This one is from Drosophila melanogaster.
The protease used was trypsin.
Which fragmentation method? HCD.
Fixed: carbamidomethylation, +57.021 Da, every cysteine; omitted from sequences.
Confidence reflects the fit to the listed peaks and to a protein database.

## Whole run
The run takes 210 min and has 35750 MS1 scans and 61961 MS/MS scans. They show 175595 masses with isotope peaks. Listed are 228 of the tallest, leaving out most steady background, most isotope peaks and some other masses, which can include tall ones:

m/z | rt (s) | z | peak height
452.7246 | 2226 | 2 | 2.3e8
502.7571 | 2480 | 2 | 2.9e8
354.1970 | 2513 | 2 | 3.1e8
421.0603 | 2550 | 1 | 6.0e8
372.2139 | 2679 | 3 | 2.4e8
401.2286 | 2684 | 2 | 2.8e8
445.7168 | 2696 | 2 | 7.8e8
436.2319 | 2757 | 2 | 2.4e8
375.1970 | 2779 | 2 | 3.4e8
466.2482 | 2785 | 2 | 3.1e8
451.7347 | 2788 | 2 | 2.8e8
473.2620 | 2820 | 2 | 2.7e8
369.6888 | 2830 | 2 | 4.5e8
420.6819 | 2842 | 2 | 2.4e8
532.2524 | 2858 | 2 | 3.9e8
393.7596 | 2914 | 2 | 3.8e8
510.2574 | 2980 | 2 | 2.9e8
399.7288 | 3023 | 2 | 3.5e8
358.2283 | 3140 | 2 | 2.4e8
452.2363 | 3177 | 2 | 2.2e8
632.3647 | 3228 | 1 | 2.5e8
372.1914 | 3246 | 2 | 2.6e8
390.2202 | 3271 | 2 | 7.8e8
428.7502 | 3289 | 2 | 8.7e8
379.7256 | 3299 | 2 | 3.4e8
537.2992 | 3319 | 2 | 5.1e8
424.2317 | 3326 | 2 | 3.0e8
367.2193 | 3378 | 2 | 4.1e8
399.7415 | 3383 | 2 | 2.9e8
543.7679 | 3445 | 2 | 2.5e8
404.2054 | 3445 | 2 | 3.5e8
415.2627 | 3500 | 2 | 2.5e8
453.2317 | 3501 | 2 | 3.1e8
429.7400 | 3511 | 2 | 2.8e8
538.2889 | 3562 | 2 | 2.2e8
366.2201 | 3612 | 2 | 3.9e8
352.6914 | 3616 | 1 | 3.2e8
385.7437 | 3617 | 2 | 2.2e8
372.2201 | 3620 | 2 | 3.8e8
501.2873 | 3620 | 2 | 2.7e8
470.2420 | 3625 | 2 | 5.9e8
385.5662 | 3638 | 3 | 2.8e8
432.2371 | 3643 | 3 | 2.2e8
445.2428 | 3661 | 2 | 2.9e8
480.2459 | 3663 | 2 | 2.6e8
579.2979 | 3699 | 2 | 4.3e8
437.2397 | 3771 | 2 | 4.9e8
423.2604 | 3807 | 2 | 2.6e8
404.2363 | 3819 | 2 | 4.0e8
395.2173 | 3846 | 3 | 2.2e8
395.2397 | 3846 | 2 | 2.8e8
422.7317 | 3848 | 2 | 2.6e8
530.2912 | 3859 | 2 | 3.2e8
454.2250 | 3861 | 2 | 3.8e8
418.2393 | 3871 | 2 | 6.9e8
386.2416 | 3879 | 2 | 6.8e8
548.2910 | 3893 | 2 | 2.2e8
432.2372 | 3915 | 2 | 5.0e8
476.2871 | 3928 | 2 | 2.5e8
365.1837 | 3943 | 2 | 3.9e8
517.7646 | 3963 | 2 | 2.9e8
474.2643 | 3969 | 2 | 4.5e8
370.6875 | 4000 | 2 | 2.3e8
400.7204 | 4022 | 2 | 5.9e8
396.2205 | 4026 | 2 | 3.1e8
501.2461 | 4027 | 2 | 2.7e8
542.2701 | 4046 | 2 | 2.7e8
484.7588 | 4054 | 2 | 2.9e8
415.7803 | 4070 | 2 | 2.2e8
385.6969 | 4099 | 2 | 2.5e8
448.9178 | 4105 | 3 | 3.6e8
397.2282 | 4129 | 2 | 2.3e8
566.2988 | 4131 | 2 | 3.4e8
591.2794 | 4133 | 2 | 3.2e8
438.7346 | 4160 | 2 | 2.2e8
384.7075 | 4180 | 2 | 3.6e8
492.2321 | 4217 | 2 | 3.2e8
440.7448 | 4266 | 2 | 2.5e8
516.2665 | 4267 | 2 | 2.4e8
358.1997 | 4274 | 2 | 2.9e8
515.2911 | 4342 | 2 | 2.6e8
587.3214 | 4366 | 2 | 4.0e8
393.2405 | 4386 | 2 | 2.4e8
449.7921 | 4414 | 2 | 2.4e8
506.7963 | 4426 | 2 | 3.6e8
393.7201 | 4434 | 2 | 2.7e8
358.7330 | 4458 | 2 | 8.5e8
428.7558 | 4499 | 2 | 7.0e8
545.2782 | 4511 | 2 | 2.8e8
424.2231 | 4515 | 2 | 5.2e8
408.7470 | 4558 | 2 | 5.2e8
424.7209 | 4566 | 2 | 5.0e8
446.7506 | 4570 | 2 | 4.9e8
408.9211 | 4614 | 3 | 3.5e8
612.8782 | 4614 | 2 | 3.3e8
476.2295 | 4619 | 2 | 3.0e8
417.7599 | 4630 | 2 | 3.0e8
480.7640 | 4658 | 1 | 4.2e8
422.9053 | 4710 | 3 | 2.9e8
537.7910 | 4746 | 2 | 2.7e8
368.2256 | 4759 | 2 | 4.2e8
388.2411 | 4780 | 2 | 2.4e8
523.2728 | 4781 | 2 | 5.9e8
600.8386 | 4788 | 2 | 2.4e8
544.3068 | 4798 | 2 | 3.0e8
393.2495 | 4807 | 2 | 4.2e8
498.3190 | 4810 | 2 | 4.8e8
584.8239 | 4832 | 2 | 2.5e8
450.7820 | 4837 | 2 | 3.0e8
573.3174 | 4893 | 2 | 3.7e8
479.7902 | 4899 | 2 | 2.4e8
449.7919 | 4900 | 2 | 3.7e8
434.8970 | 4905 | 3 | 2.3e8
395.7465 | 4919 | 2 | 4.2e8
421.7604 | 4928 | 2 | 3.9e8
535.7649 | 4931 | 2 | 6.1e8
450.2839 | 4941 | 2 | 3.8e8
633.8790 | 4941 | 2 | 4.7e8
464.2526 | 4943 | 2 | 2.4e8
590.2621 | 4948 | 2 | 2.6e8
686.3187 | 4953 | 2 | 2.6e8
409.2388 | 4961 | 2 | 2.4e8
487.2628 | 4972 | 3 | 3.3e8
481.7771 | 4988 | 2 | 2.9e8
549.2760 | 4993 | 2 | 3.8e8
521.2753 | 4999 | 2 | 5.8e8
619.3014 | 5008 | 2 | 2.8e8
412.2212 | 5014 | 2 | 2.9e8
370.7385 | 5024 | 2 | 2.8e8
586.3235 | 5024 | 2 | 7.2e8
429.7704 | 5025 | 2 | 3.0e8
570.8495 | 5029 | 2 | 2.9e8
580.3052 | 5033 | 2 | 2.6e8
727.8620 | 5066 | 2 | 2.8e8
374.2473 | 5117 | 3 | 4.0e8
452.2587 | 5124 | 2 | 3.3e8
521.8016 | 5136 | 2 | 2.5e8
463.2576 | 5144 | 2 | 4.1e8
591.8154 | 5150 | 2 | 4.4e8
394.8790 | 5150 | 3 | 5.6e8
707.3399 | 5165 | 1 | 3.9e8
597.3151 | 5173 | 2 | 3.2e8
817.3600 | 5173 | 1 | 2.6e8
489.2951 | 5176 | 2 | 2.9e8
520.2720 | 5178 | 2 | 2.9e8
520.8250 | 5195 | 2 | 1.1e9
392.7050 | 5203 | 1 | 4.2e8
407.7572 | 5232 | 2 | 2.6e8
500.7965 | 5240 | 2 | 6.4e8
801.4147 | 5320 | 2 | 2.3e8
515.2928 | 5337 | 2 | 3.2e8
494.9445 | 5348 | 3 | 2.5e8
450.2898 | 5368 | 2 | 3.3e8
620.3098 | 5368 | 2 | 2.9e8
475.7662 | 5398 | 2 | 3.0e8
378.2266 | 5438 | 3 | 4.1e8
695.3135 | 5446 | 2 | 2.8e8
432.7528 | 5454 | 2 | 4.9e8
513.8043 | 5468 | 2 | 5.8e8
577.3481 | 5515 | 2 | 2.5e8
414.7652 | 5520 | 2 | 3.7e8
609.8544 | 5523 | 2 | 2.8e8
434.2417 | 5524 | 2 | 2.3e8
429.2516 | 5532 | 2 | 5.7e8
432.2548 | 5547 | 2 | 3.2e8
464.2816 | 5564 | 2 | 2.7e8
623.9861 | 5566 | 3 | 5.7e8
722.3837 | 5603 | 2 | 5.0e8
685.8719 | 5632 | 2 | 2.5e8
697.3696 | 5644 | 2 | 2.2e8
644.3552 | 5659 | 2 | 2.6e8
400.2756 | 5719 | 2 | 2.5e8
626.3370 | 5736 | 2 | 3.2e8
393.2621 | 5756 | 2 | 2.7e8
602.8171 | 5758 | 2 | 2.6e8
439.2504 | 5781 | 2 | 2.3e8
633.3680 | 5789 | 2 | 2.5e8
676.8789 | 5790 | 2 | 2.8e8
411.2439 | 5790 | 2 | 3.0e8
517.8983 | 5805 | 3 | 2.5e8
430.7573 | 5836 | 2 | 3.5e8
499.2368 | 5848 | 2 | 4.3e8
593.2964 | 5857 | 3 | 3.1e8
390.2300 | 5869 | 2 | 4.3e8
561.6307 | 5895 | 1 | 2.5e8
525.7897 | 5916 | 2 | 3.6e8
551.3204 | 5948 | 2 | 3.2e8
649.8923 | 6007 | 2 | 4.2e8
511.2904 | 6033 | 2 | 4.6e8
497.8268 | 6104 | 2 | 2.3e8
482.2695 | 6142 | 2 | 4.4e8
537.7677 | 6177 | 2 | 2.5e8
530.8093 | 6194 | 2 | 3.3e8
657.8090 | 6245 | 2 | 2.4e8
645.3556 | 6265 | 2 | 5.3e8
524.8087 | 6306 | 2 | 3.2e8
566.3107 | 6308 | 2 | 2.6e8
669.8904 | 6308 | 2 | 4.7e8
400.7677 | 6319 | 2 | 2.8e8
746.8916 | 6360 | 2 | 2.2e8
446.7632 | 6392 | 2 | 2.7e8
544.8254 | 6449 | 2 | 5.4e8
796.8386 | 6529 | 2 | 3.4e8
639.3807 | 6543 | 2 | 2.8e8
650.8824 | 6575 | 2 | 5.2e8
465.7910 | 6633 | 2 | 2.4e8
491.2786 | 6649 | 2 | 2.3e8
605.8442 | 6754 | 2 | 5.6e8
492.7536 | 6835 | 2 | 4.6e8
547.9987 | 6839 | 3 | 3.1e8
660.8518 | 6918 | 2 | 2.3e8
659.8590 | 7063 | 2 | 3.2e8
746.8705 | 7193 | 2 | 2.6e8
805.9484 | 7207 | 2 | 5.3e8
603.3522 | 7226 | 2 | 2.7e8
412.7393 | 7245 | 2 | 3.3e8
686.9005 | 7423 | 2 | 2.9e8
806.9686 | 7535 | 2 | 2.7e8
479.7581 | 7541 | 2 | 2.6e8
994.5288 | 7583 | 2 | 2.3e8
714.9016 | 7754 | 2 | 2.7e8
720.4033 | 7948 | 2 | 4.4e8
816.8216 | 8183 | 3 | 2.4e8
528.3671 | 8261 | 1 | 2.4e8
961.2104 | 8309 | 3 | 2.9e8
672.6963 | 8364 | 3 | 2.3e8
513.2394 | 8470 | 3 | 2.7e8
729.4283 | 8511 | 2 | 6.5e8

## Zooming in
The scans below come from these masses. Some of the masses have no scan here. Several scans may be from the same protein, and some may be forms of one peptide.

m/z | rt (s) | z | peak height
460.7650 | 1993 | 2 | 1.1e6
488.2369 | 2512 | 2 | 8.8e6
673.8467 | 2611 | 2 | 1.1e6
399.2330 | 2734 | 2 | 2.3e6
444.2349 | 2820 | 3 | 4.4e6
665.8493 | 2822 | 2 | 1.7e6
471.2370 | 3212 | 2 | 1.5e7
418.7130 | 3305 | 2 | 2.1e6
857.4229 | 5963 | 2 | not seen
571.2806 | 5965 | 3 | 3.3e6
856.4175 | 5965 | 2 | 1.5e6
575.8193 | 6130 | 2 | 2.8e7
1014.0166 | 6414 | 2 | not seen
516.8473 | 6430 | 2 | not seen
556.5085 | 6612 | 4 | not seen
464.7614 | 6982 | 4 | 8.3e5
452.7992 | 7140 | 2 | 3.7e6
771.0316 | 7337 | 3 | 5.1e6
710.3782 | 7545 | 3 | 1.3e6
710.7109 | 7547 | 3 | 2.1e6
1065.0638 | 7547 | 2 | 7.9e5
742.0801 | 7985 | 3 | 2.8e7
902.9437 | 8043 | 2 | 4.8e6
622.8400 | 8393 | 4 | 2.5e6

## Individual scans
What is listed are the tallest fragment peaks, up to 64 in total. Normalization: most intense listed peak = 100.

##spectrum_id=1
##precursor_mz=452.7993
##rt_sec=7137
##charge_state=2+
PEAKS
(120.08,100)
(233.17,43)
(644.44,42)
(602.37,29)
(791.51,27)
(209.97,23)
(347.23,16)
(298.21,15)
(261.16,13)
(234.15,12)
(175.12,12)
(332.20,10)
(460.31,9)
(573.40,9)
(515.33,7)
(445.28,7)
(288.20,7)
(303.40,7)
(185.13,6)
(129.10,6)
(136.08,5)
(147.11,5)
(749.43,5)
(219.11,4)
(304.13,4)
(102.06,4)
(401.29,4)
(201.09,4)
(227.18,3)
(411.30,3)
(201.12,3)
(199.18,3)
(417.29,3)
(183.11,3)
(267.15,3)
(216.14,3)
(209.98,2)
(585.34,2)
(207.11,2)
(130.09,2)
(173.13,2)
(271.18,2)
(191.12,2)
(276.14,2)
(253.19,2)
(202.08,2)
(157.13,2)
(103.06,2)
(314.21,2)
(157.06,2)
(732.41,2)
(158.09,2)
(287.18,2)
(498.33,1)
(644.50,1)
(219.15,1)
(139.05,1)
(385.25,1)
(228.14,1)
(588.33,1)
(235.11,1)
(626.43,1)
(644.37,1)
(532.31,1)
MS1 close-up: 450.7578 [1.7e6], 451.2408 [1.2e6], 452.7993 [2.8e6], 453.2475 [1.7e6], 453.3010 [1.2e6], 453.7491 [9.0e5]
Candidate: IFALILSK
Posterior probability: 0.99
Source protein: Su(P) protein (mPges2, O77287)
Peak annotations: 147.11 (y1), 234.15 (y2), 347.23 (y3), 460.31 (y4), 573.40 (y5), 644.44 (y6), 791.51 (y7), 261.16 (b2), 332.20 (b3), 445.28 (b4), 129.10 (y1-H2O), 130.09 (y1-NH3), 216.14 (y2-H2O), 626.43 (y6-H2O), 314.21 (y6-NH3^2), 233.17 (a2), 417.29 (a4), 157.13 (internal-AL-CO), 173.13 (internal-LS-CO), 183.11 (internal-LS-H2O), 185.13 (internal-AL), 191.12 (internal-FA-CO), 199.18 (internal-LI-CO), 201.12 (internal-LS), 219.11 (internal-FA), 227.18 (internal-LI), 298.21 (internal-ALI), 411.30 (internal-ALIL), 120.08 (F immonium)

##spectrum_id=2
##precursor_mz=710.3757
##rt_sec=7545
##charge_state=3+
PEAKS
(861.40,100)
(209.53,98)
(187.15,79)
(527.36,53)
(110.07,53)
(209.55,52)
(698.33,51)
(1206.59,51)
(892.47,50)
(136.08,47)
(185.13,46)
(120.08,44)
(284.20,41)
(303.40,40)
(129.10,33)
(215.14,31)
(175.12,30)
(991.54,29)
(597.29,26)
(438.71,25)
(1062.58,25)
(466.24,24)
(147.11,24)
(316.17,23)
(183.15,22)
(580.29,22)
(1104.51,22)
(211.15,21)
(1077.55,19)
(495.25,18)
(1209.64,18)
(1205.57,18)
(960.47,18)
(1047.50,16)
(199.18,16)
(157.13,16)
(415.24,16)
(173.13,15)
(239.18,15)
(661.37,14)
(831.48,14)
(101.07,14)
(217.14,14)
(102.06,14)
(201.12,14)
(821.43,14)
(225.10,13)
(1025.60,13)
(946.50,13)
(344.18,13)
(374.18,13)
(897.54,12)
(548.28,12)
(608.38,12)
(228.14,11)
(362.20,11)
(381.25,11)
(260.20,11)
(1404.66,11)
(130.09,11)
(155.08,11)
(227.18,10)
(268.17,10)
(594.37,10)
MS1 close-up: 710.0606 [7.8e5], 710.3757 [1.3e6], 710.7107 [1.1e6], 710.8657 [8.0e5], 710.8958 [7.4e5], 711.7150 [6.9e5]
Candidate: LAVLGATVGAATGSVYTMYQR
Posterior probability: 0.99
Source protein: Su(P) protein (mPges2, O77287)
Peak annotations: 175.12 (y1), 466.24 (y3), 597.29 (y4), 698.33 (y5), 861.40 (y6), 960.47 (y7), 1047.50 (y8), 1104.51 (y9), 1205.57 (y10), 1404.66 (y13), 185.13 (b2), 284.20 (b3), 1025.60 (b12), 608.38 (b7-H2O), 157.13 (a2), 228.14 (internal-VGA), 101.07 (Q immonium), 136.08 (Y immonium)

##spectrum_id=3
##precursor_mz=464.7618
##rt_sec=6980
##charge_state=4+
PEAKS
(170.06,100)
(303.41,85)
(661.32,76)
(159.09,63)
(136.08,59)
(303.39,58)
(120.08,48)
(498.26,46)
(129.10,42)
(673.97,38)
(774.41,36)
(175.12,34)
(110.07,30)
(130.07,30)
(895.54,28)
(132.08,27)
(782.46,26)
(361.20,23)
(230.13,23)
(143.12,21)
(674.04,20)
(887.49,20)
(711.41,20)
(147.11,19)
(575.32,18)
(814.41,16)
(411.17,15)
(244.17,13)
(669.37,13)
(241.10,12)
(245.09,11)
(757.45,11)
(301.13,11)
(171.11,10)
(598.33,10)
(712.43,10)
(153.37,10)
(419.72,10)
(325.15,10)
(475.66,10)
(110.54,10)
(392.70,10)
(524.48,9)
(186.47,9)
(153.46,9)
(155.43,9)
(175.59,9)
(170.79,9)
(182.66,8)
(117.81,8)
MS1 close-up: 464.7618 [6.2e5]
Candidate: WAVSRPTGILIYHWR picked at isotope +1
Posterior probability: 0.90
Source protein: GH10876p (DNaseII, Q7JYM9)
Peak annotations: 175.12 (y1), 361.20 (y2), 498.26 (y3), 661.32 (y4), 774.41 (y5), 887.49 (y6), 419.72 (b8-NH3^2), 230.13 (a2), 110.07 (H immonium), 136.08 (Y immonium), 159.09 (W immonium)

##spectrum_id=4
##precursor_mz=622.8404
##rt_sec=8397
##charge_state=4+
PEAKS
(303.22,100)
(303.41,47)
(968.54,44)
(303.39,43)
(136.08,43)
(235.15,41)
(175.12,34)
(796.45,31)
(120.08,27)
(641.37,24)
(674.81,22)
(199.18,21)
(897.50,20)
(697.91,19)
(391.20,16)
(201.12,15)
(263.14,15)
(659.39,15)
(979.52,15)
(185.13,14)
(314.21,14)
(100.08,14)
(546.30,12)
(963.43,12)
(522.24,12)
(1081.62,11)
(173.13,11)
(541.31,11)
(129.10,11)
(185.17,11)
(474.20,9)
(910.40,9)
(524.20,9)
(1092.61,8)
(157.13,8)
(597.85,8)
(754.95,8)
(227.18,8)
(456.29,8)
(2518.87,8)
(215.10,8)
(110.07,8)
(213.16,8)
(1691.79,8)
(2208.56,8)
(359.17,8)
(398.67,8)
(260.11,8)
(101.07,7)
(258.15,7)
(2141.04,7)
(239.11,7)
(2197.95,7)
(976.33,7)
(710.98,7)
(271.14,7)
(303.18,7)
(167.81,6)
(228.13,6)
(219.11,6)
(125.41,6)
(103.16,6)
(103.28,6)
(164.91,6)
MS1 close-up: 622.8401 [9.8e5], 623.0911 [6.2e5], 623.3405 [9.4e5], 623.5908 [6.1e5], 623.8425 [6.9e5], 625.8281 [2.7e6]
Candidate: YVQMVDSSAIISLIATHLQDKR
Posterior probability: 0.99
Source protein: Su(P) protein (mPges2, O77287)
Peak annotations: 175.12 (y1), 303.22 (y2), 546.30 (y4), 659.39 (y5), 796.45 (y6), 897.50 (y7), 968.54 (y8), 1081.62 (y9), 541.31 (y9^2), 597.85 (y10^2), 641.37 (y11^2), 697.91 (y12^2), 263.14 (b2), 391.20 (b3), 522.24 (b4), 910.40 (b8), 963.43 (b9-H2O), 235.15 (a2), 157.13 (internal-AI-CO), 173.13 (internal-IS-CO), 185.13 (internal-AI), 199.18 (internal-II-CO), 201.12 (internal-IS), 215.10 (internal-VD), 227.18 (internal-II), 228.13 (internal-VQ), 239.11 (internal-TH), 260.11 (internal-QM), 314.21 (internal-IIS), 359.17 (internal-VQM), 474.20 (internal-QMVD), 101.07 (Q immonium), 110.07 (H immonium), 136.08 (Y immonium)

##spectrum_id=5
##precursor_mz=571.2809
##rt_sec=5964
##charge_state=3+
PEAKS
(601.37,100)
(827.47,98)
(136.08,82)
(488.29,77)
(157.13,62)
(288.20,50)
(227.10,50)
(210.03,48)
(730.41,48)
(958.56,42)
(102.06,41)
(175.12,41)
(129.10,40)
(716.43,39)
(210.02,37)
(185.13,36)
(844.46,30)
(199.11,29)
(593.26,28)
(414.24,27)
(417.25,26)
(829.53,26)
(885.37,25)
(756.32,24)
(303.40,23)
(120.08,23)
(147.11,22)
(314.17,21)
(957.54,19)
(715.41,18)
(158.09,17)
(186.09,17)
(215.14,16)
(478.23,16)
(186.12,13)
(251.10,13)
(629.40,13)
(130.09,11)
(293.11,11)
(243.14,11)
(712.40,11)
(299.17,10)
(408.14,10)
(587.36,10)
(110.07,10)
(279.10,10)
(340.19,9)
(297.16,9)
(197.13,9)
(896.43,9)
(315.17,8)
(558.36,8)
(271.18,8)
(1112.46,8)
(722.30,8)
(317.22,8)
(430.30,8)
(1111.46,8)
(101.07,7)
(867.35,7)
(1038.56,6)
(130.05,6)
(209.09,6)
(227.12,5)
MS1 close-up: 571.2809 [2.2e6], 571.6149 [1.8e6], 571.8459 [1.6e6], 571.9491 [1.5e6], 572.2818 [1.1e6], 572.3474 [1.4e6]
Candidate: GKEYDYEPELAELR
Posterior probability: 0.99
Source protein: HL01062p (nebu, Q9VU17)
Peak annotations: 175.12 (y1), 288.20 (y2), 417.25 (y3), 488.29 (y4), 601.37 (y5), 730.41 (y6), 827.47 (y7), 414.24 (y7^2), 186.12 (b2), 315.17 (b3), 478.23 (b4), 593.26 (b5), 756.32 (b6), 885.37 (b7), 1111.46 (b9), 158.09 (y1-NH3), 271.18 (y2-NH3), 712.40 (y6-H2O), 297.16 (b3-H2O), 867.35 (b7-H2O), 199.11 (internal-EP-CO), 209.09 (internal-EP-H2O), 215.14 (internal-EL-CO), 227.10 (internal-EP), 243.14 (internal-EL), 251.10 (internal-YD-CO), 279.10 (internal-YD), 293.11 (internal-EY), 340.19 (internal-PEL), 408.14 (internal-EYD), 102.06 (E immonium), 136.08 (Y immonium), 1112.46 (b9 iso1)
Probably co-isolated: AIELSAQLAVK, charge 2, m/z 571.84; its peaks: 147.11 (y1), 185.13 (b2), 314.17 (b3), 317.22 (y3), 430.30 (y4), 558.36 (y5), 629.40 (y6), 716.43 (y7), 958.56 (y9)

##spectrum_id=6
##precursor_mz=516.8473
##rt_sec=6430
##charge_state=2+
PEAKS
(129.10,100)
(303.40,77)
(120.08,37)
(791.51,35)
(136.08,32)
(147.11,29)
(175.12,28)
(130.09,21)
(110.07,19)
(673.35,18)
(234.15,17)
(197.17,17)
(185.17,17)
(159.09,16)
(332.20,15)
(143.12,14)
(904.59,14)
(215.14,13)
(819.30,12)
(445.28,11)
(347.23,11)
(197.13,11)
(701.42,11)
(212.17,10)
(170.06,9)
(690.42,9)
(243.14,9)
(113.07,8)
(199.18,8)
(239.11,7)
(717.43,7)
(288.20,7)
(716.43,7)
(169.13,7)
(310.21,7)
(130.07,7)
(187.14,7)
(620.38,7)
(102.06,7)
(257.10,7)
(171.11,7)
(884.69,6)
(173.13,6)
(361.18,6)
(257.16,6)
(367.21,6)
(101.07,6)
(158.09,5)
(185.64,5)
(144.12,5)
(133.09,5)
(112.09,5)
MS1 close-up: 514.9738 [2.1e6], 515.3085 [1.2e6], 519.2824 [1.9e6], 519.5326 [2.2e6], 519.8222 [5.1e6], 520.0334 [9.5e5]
Compared with scan 1, this peptide measures about 128.10 Da heavier. Shared peaks include that scan's y1, y2, y3 and y7.
Candidate: KIFALILSK
Posterior probability: 0.90
Source protein: Su(P) protein (mPges2, O77287)
Peak annotations: 147.11 (y1), 234.15 (y2), 347.23 (y3), 791.51 (y7), 904.59 (y8), 129.10 (y1-H2O), 130.09 (y1-NH3), 332.20 (internal-IFA), 445.28 (internal-IFAL), 120.08 (F immonium)

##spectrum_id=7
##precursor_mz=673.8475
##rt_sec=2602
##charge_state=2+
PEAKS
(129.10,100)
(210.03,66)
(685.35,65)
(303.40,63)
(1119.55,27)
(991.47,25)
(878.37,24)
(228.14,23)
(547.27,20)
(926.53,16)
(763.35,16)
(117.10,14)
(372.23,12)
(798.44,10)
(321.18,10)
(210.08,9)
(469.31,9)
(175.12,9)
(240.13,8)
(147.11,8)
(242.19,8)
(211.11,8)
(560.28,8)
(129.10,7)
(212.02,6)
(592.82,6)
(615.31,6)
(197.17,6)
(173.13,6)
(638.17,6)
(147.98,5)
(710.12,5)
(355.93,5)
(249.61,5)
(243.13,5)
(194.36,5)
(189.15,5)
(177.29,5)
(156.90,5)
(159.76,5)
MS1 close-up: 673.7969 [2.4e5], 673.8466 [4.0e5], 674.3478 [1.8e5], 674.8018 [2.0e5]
Candidate: not identified

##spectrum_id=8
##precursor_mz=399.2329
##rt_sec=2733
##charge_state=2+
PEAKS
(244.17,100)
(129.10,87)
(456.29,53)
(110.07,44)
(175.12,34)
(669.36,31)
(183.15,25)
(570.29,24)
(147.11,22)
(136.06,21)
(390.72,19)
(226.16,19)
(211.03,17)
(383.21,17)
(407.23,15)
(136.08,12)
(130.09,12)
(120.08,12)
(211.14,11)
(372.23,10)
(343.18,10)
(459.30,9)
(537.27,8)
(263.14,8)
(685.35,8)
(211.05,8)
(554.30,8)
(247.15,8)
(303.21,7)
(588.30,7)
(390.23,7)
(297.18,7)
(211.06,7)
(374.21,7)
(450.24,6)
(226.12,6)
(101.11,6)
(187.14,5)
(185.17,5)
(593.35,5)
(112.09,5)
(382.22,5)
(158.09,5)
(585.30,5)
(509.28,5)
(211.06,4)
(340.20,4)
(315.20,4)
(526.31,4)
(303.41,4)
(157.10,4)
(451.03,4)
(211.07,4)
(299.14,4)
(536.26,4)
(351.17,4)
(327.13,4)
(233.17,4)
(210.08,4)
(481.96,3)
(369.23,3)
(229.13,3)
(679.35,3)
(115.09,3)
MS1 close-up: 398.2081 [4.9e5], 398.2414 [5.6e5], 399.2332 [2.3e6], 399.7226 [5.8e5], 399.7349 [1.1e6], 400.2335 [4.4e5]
Candidate: no reliable match

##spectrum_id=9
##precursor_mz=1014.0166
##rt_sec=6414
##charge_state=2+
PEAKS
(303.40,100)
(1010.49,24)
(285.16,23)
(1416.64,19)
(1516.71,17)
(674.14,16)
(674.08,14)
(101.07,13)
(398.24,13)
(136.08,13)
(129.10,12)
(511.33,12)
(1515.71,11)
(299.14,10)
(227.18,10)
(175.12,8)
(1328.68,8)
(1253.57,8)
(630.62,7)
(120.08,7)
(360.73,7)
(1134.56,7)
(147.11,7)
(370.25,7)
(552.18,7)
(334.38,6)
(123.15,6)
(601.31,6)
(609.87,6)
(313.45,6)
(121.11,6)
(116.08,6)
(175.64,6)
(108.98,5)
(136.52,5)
Candidate: VGQILVYNEPHFYYQR picked at isotope +1
Posterior probability: 0.90
Source protein: GH10876p (DNaseII, Q7JYM9)
Peak annotations: 175.12 (y1), 1010.49 (y7), 1253.57 (y9), 1416.64 (y10), 1515.71 (y11), 285.16 (b3), 398.24 (b4), 511.33 (b5), 129.10 (a2), 370.25 (a4), 101.07 (Q immonium), 120.08 (F immonium), 136.08 (Y immonium), 1516.71 (y11 iso1)

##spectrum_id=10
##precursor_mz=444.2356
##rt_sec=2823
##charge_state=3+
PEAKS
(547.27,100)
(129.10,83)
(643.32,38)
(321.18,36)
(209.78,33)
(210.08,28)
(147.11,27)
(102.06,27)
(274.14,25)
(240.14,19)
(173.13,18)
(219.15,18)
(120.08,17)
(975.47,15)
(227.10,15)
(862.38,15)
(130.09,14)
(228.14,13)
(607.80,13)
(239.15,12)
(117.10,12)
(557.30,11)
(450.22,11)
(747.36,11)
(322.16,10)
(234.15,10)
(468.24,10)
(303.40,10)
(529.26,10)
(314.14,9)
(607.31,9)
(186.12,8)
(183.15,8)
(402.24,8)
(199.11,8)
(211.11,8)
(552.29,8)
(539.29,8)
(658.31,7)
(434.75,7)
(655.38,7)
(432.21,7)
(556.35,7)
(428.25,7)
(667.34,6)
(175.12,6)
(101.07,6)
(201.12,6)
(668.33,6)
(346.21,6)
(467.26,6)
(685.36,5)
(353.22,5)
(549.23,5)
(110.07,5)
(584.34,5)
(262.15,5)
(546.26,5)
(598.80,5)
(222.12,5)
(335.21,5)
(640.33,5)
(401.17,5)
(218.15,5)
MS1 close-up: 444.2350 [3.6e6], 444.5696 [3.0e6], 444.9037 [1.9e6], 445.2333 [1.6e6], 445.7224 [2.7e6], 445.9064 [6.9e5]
Candidate: VQKLDAEPESSK
Posterior probability: 0.99
Source protein: D.melanogaster coding region cloned by GAL4 enhancer trap line (Chchd3, Q24269)
Peak annotations: 147.11 (y1), 234.15 (y2), 321.18 (y3), 450.22 (y4), 547.27 (y5), 274.14 (y5^2), 747.36 (y7), 862.38 (y8), 975.47 (y9), 552.29 (y10^2), 228.14 (b2), 584.34 (b5), 655.38 (b6), 129.10 (y1-H2O), 130.09 (y1-NH3), 432.21 (y4-H2O), 529.26 (y5-H2O), 658.31 (y6-H2O), 607.31 (y11-H2O^2), 607.80 (y11-NH3^2), 211.11 (b2-NH3), 556.35 (a5), 314.14 (internal-PES), 401.17 (internal-PESS), 428.25 (internal-KLDA), 101.07 (Q immonium), 102.06 (E immonium)

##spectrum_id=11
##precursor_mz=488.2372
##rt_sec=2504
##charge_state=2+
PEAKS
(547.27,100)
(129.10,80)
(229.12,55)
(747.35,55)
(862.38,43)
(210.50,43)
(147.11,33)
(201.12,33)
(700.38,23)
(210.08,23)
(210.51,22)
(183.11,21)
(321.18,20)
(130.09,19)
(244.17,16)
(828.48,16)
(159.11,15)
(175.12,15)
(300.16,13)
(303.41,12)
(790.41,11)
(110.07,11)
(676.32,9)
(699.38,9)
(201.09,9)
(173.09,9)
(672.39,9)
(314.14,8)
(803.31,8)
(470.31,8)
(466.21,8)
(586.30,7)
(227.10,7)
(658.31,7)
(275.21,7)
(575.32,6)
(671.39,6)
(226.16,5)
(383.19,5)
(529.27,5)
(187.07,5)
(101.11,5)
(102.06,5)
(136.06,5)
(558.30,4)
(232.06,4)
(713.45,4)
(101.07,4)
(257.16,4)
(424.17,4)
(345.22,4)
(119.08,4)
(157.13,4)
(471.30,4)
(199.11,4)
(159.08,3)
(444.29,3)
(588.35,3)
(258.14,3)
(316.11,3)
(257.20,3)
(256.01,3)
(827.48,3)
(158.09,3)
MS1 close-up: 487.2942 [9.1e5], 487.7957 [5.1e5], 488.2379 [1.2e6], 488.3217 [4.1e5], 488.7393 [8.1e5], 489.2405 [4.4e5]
Relative to scan 10, the neutral mass is about 355.23 Da lighter. Recurring here: that scan's y1, y3, y5, y7 and y8. Shifted by that mass: that scan's b5 to 229.12 (b2 here), b6 to 300.16 (b3 here).
Candidate: LDAEPESSK
Posterior probability: 0.99
Source protein: D.melanogaster coding region cloned by GAL4 enhancer trap line (Chchd3, Q24269)
Peak annotations: 147.11 (y1), 321.18 (y3), 547.27 (y5), 676.32 (y6), 747.35 (y7), 862.38 (y8), 229.12 (b2), 300.16 (b3), 129.10 (y1-H2O), 130.09 (y1-NH3), 529.27 (y5-H2O), 658.31 (y6-H2O), 201.12 (a2), 159.08 (internal-DA-CO), 173.09 (internal-AE-CO), 187.07 (internal-DA), 199.11 (internal-EP-CO), 201.09 (internal-AE), 227.10 (internal-EP), 314.14 (internal-PES), 316.11 (internal-DAE), 101.11 (K immonium), 102.06 (E immonium)

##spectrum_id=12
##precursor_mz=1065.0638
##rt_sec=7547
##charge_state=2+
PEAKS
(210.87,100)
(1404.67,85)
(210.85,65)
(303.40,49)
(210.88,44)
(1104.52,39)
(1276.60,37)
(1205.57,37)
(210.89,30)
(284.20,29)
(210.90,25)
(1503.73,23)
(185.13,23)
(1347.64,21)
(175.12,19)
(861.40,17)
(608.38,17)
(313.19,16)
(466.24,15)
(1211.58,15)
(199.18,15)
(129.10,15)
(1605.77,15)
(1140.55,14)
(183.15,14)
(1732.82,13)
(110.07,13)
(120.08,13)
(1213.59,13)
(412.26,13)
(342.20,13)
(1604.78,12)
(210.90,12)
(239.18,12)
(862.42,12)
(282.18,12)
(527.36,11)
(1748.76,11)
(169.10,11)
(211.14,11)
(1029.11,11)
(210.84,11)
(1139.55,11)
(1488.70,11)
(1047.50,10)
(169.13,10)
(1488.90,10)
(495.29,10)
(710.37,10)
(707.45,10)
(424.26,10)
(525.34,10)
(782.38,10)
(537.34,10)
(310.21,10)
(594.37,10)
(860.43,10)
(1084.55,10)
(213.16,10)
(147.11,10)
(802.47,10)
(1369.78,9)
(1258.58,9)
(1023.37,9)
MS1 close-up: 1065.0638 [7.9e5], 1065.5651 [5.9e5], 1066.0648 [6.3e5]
Same neutral mass as scan 2, at another charge and at about the same time. The peaks in common include that scan's b3, y1, y3, y6, y8, y9, y10 and y13.
Candidate: LAVLGATVGAATGSVYTMYQR
Posterior probability: 0.99
Source protein: Su(P) protein (mPges2, O77287)
Peak annotations: 175.12 (y1), 466.24 (y3), 861.40 (y6), 1047.50 (y8), 1104.52 (y9), 1205.57 (y10), 1276.60 (y11), 1347.64 (y12), 1404.67 (y13), 1503.73 (y14), 1604.78 (y15), 185.13 (b2), 284.20 (b3), 525.34 (b6), 608.38 (b7-H2O), 707.45 (b8-H2O), 1605.77 (y15 iso1)

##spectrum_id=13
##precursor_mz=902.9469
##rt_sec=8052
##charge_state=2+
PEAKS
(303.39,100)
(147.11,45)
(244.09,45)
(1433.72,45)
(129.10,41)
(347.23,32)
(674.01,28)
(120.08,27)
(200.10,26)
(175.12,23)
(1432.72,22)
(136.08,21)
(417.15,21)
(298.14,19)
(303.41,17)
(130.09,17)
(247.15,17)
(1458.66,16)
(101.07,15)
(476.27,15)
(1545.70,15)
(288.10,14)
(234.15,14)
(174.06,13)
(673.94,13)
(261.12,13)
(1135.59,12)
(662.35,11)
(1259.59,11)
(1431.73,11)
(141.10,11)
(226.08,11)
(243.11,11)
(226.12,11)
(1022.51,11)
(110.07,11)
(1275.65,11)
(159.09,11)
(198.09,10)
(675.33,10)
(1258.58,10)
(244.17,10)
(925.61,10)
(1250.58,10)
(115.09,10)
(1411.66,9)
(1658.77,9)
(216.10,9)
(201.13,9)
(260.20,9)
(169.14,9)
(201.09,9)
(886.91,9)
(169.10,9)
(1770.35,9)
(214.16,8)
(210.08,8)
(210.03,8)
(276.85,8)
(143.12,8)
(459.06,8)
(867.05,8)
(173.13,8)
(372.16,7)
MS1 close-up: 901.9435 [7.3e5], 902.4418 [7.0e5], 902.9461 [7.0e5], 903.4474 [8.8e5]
Candidate: [Acetyl]-MNELDSLRQEAESLK
Posterior probability: 0.99
Source protein: Guanine nucleotide-binding protein subunit beta-1 (Gbeta13F, P26308)
Peak annotations: 147.11 (y1), 260.20 (y2), 347.23 (y3), 476.27 (y4), 1275.65 (y11), 174.06 (b1), 288.10 (b2), 417.15 (b3), 1258.58 (b10), 1458.66 (b12), 1545.70 (b13), 1658.77 (b14), 129.10 (y1-H2O), 130.09 (y1-NH3), 101.07 (Q immonium), 1259.59 (b10 iso1)

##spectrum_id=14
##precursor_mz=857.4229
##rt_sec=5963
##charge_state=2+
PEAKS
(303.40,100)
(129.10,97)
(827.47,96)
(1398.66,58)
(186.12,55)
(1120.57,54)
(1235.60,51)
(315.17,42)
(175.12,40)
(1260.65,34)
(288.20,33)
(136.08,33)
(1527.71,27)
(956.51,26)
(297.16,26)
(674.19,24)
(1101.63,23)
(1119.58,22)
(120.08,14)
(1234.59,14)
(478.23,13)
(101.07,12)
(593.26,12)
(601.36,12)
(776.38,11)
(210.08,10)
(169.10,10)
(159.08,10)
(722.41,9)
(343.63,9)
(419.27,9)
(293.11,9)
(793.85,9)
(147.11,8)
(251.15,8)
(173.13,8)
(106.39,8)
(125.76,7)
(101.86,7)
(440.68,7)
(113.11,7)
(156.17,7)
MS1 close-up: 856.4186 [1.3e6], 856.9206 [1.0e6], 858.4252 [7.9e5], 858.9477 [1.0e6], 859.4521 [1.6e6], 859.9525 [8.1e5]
Candidate: GKEYDYEPELAELR picked at isotope +2
Posterior probability: 0.99
Source protein: HL01062p (nebu, Q9VU17)
Peak annotations: 175.12 (y1), 288.20 (y2), 601.36 (y5), 827.47 (y7), 956.51 (y8), 1119.58 (y9), 1234.59 (y10), 186.12 (b2), 315.17 (b3), 478.23 (b4), 593.26 (b5), 169.10 (b2-NH3), 297.16 (b3-H2O), 293.11 (internal-EY), 136.08 (Y immonium), 1120.57 (y9 iso1), 1235.60 (y10 iso1)

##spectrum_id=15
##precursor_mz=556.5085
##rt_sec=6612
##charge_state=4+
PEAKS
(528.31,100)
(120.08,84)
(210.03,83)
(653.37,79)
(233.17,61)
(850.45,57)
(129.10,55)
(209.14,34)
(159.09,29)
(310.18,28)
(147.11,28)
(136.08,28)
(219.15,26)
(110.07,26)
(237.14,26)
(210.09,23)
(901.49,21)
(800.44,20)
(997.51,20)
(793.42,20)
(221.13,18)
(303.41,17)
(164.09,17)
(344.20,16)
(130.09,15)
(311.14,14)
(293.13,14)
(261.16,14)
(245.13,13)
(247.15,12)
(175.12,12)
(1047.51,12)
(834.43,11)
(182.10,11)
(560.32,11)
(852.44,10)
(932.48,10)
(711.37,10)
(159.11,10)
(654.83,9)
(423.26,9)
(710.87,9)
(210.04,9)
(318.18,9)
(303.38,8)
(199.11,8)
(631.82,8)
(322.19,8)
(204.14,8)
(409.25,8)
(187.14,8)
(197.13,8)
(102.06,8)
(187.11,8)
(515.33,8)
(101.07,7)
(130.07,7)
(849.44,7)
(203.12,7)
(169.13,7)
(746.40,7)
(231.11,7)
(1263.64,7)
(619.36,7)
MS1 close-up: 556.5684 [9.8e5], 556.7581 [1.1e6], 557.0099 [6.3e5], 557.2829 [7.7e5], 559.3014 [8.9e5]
Candidate: VSCKDEAGNDVDWWHLYK picked at isotope +1
Posterior probability: 0.90
Source protein: GH10876p (DNaseII, Q7JYM9)
Peak annotations: 147.11 (y1), 310.18 (y2), 423.26 (y3), 560.32 (y4), 746.40 (y5), 932.48 (y6), 1047.51 (y7), 187.11 (b2), 129.10 (y1-H2O), 130.09 (y1-NH3), 159.11 (a2), 102.06 (E immonium), 110.07 (H immonium), 136.08 (Y immonium), 159.09 (W immonium)

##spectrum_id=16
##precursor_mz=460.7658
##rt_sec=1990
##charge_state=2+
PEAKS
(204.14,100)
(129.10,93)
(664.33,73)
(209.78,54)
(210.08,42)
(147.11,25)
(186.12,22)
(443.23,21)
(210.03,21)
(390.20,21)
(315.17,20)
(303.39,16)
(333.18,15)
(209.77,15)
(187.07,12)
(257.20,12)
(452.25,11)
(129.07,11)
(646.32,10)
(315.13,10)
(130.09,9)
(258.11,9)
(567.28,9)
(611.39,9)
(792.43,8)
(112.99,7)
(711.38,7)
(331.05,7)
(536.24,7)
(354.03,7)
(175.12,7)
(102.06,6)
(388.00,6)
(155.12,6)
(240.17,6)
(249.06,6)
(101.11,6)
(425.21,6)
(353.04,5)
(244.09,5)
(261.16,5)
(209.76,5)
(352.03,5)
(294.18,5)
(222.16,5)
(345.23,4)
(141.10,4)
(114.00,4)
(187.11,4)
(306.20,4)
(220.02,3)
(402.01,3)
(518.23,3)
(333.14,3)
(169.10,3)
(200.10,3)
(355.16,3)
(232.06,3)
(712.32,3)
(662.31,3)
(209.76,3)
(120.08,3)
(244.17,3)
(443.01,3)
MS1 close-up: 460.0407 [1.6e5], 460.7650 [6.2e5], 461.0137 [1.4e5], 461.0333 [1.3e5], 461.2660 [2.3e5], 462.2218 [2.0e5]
Candidate: KKPN[Deamidated]GTFK
Posterior probability: 0.99
Source protein: Su(P) protein (mPges2, O77287)
Peak annotations: 147.11 (y1), 294.18 (y2), 452.25 (y4), 567.28 (y5), 664.33 (y6), 792.43 (y7), 257.20 (b2), 129.10 (y1-H2O), 130.09 (y1-NH3), 646.32 (y6-H2O), 240.17 (b2-NH3), 101.11 (a1), 518.23 (internal-PN[Deamidated]GTF), 120.08 (F immonium)

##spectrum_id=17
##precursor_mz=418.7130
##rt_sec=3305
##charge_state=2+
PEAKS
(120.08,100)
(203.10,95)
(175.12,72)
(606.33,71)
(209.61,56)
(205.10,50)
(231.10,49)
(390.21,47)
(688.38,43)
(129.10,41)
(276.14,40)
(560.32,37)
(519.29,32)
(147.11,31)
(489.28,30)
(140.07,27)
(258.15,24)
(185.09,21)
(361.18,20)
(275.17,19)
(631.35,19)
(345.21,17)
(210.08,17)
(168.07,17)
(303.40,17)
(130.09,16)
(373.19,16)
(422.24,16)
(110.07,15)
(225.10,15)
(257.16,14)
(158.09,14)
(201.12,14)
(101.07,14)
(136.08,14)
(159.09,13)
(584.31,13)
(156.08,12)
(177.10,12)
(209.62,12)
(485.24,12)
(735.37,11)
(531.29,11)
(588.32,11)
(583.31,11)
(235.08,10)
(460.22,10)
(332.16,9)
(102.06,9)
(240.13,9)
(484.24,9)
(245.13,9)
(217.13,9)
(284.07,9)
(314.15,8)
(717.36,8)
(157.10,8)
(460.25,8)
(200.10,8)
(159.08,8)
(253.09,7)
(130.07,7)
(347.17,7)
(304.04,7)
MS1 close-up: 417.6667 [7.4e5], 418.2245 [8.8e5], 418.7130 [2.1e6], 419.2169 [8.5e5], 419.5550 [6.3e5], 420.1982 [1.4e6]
Candidate: TESPFQK
Posterior probability: 0.99
Source protein: GH10876p (DNaseII, Q7JYM9)
Peak annotations: 147.11 (y1), 275.17 (y2), 422.24 (y3), 519.29 (y4), 606.33 (y5), 735.37 (y6), 231.10 (b2), 129.10 (y1-H2O), 130.09 (y1-NH3), 257.16 (y2-H2O), 258.15 (y2-NH3), 588.32 (y5-H2O), 717.36 (y6-H2O), 203.10 (a2), 314.15 (internal-SPF-H2O), 332.16 (internal-SPF), 373.19 (internal-PFQ), 460.22 (internal-SPFQ), 101.07 (Q immonium), 102.06 (E immonium), 120.08 (F immonium)
Probably co-isolated: FGAAVGASR, charge 2, m/z 418.23; its peaks: 175.12 (y1), 205.10 (b2), 276.14 (b3), 347.17 (b4), 390.21 (y4), 489.28 (y5), 560.32 (y6), 631.35 (y7), 688.38 (y8)

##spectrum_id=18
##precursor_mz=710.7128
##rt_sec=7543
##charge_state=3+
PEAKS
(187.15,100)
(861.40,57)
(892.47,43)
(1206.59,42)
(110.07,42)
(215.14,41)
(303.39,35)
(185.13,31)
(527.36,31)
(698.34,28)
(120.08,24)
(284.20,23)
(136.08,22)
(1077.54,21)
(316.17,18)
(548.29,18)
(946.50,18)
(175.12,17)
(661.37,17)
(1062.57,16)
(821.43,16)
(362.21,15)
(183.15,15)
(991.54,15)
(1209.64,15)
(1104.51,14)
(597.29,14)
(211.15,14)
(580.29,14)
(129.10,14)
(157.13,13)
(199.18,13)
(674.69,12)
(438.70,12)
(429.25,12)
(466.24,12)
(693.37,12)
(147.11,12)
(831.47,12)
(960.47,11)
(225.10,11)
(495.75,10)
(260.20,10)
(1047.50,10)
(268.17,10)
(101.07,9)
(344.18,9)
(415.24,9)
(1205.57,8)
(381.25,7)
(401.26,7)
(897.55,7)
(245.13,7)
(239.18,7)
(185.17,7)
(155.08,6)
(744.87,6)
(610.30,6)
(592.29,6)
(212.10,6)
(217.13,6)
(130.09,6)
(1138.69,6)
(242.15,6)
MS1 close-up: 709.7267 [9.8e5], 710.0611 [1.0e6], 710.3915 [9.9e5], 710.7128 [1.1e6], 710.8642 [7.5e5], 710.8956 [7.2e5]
Candidate: LAVLGATVGAATGSVYTMYQR picked at isotope +1
Posterior probability: 0.99
Source protein: Su(P) protein (mPges2, O77287)
Peak annotations: 175.12 (y1), 466.24 (y3), 597.29 (y4), 698.34 (y5), 861.40 (y6), 960.47 (y7), 1047.50 (y8), 1104.51 (y9), 1205.57 (y10), 185.13 (b2), 284.20 (b3), 157.13 (a2), 242.15 (internal-LGA), 101.07 (Q immonium), 136.08 (Y immonium)

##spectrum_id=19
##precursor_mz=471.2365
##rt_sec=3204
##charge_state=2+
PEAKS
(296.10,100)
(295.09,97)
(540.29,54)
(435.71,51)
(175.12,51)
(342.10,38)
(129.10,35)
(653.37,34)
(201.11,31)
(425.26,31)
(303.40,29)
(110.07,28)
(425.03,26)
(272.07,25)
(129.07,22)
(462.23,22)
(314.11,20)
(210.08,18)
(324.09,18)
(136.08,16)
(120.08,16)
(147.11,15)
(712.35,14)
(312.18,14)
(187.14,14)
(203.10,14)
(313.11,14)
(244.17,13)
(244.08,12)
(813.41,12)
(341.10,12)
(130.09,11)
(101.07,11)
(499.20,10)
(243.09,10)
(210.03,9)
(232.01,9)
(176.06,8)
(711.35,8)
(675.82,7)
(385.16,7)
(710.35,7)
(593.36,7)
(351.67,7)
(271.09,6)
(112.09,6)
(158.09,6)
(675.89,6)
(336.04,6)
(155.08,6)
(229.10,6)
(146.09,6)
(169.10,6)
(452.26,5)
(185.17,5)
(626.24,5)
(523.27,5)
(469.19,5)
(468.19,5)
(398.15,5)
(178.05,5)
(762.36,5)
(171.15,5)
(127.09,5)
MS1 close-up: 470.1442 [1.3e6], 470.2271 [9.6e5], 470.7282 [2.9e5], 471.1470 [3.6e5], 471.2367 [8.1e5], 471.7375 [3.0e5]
Candidate: QCIDLHR
Posterior probability: 0.99
Source protein: D.melanogaster coding region cloned by GAL4 enhancer trap line (Chchd3, Q24269)
Peak annotations: 175.12 (y1), 312.18 (y2), 425.26 (y3), 540.29 (y4), 653.37 (y5), 813.41 (y6), 158.09 (y1-NH3), 523.27 (y4-NH3), 271.09 (b2-H2O), 272.07 (b2-NH3), 385.16 (b3-NH3), 499.20 (b4-H2O), 101.07 (a1), 462.23 (precursor-H2O^2), 110.07 (H immonium), 112.09 (R-NH3 immonium)

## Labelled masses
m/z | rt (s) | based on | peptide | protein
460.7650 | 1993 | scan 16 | KKPN[Deamidated]GTFK | mPges2
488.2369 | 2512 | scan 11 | LDAEPESSK | Chchd3
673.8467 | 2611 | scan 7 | unknown | -
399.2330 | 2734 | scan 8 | unknown | -
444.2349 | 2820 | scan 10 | VQKLDAEPESSK | Chchd3
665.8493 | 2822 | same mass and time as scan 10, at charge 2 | VQKLDAEPESSK | Chchd3
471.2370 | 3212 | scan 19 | QCIDLHR | Chchd3
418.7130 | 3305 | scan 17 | TESPFQK | DNaseII
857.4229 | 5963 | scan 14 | GKEYDYEPELAELR picked at isotope +2 | nebu
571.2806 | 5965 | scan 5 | GKEYDYEPELAELR | nebu
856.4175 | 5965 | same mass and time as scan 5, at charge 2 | GKEYDYEPELAELR | nebu
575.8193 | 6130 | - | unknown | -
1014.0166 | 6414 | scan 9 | VGQILVYNEPHFYYQR picked at isotope +1 | DNaseII
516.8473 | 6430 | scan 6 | KIFALILSK | mPges2
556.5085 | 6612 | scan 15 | VSCKDEAGNDVDWWHLYK picked at isotope +1 | DNaseII
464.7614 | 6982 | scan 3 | WAVSRPTGILIYHWR picked at isotope +1 | DNaseII
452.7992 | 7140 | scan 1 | IFALILSK | mPges2
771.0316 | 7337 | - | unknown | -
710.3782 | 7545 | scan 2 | LAVLGATVGAATGSVYTMYQR | mPges2
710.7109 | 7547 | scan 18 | LAVLGATVGAATGSVYTMYQR picked at isotope +1 | mPges2
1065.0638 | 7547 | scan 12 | LAVLGATVGAATGSVYTMYQR | mPges2
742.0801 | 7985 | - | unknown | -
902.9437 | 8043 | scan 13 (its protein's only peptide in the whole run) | [Acetyl]-MNELDSLRQEAESLK | Gbeta13F (rests on one peptide)
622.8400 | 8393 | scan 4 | YVQMVDSSAIISLIATHLQDKR | mPges2

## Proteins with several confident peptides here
- Scans 1, 2, 4, 6, 12, 16 and 18: 5 peptides of Su(P) protein (mPges2, O77287). These scans cover residues 55-83, 183-204 and 409-417 of its 419 residues.
- Scans 3, 9, 15 and 17: 4 peptides of GH10876p (DNaseII, Q7JYM9). These scans cover residues 29-46, 178-193, 217-223 and 307-321 of its 372 residues.
- Scans 10, 11 and 19: 3 peptides of D.melanogaster coding region cloned by GAL4 enhancer trap line (Chchd3, Q24269). These scans cover residues 193-211 of its 223 residues.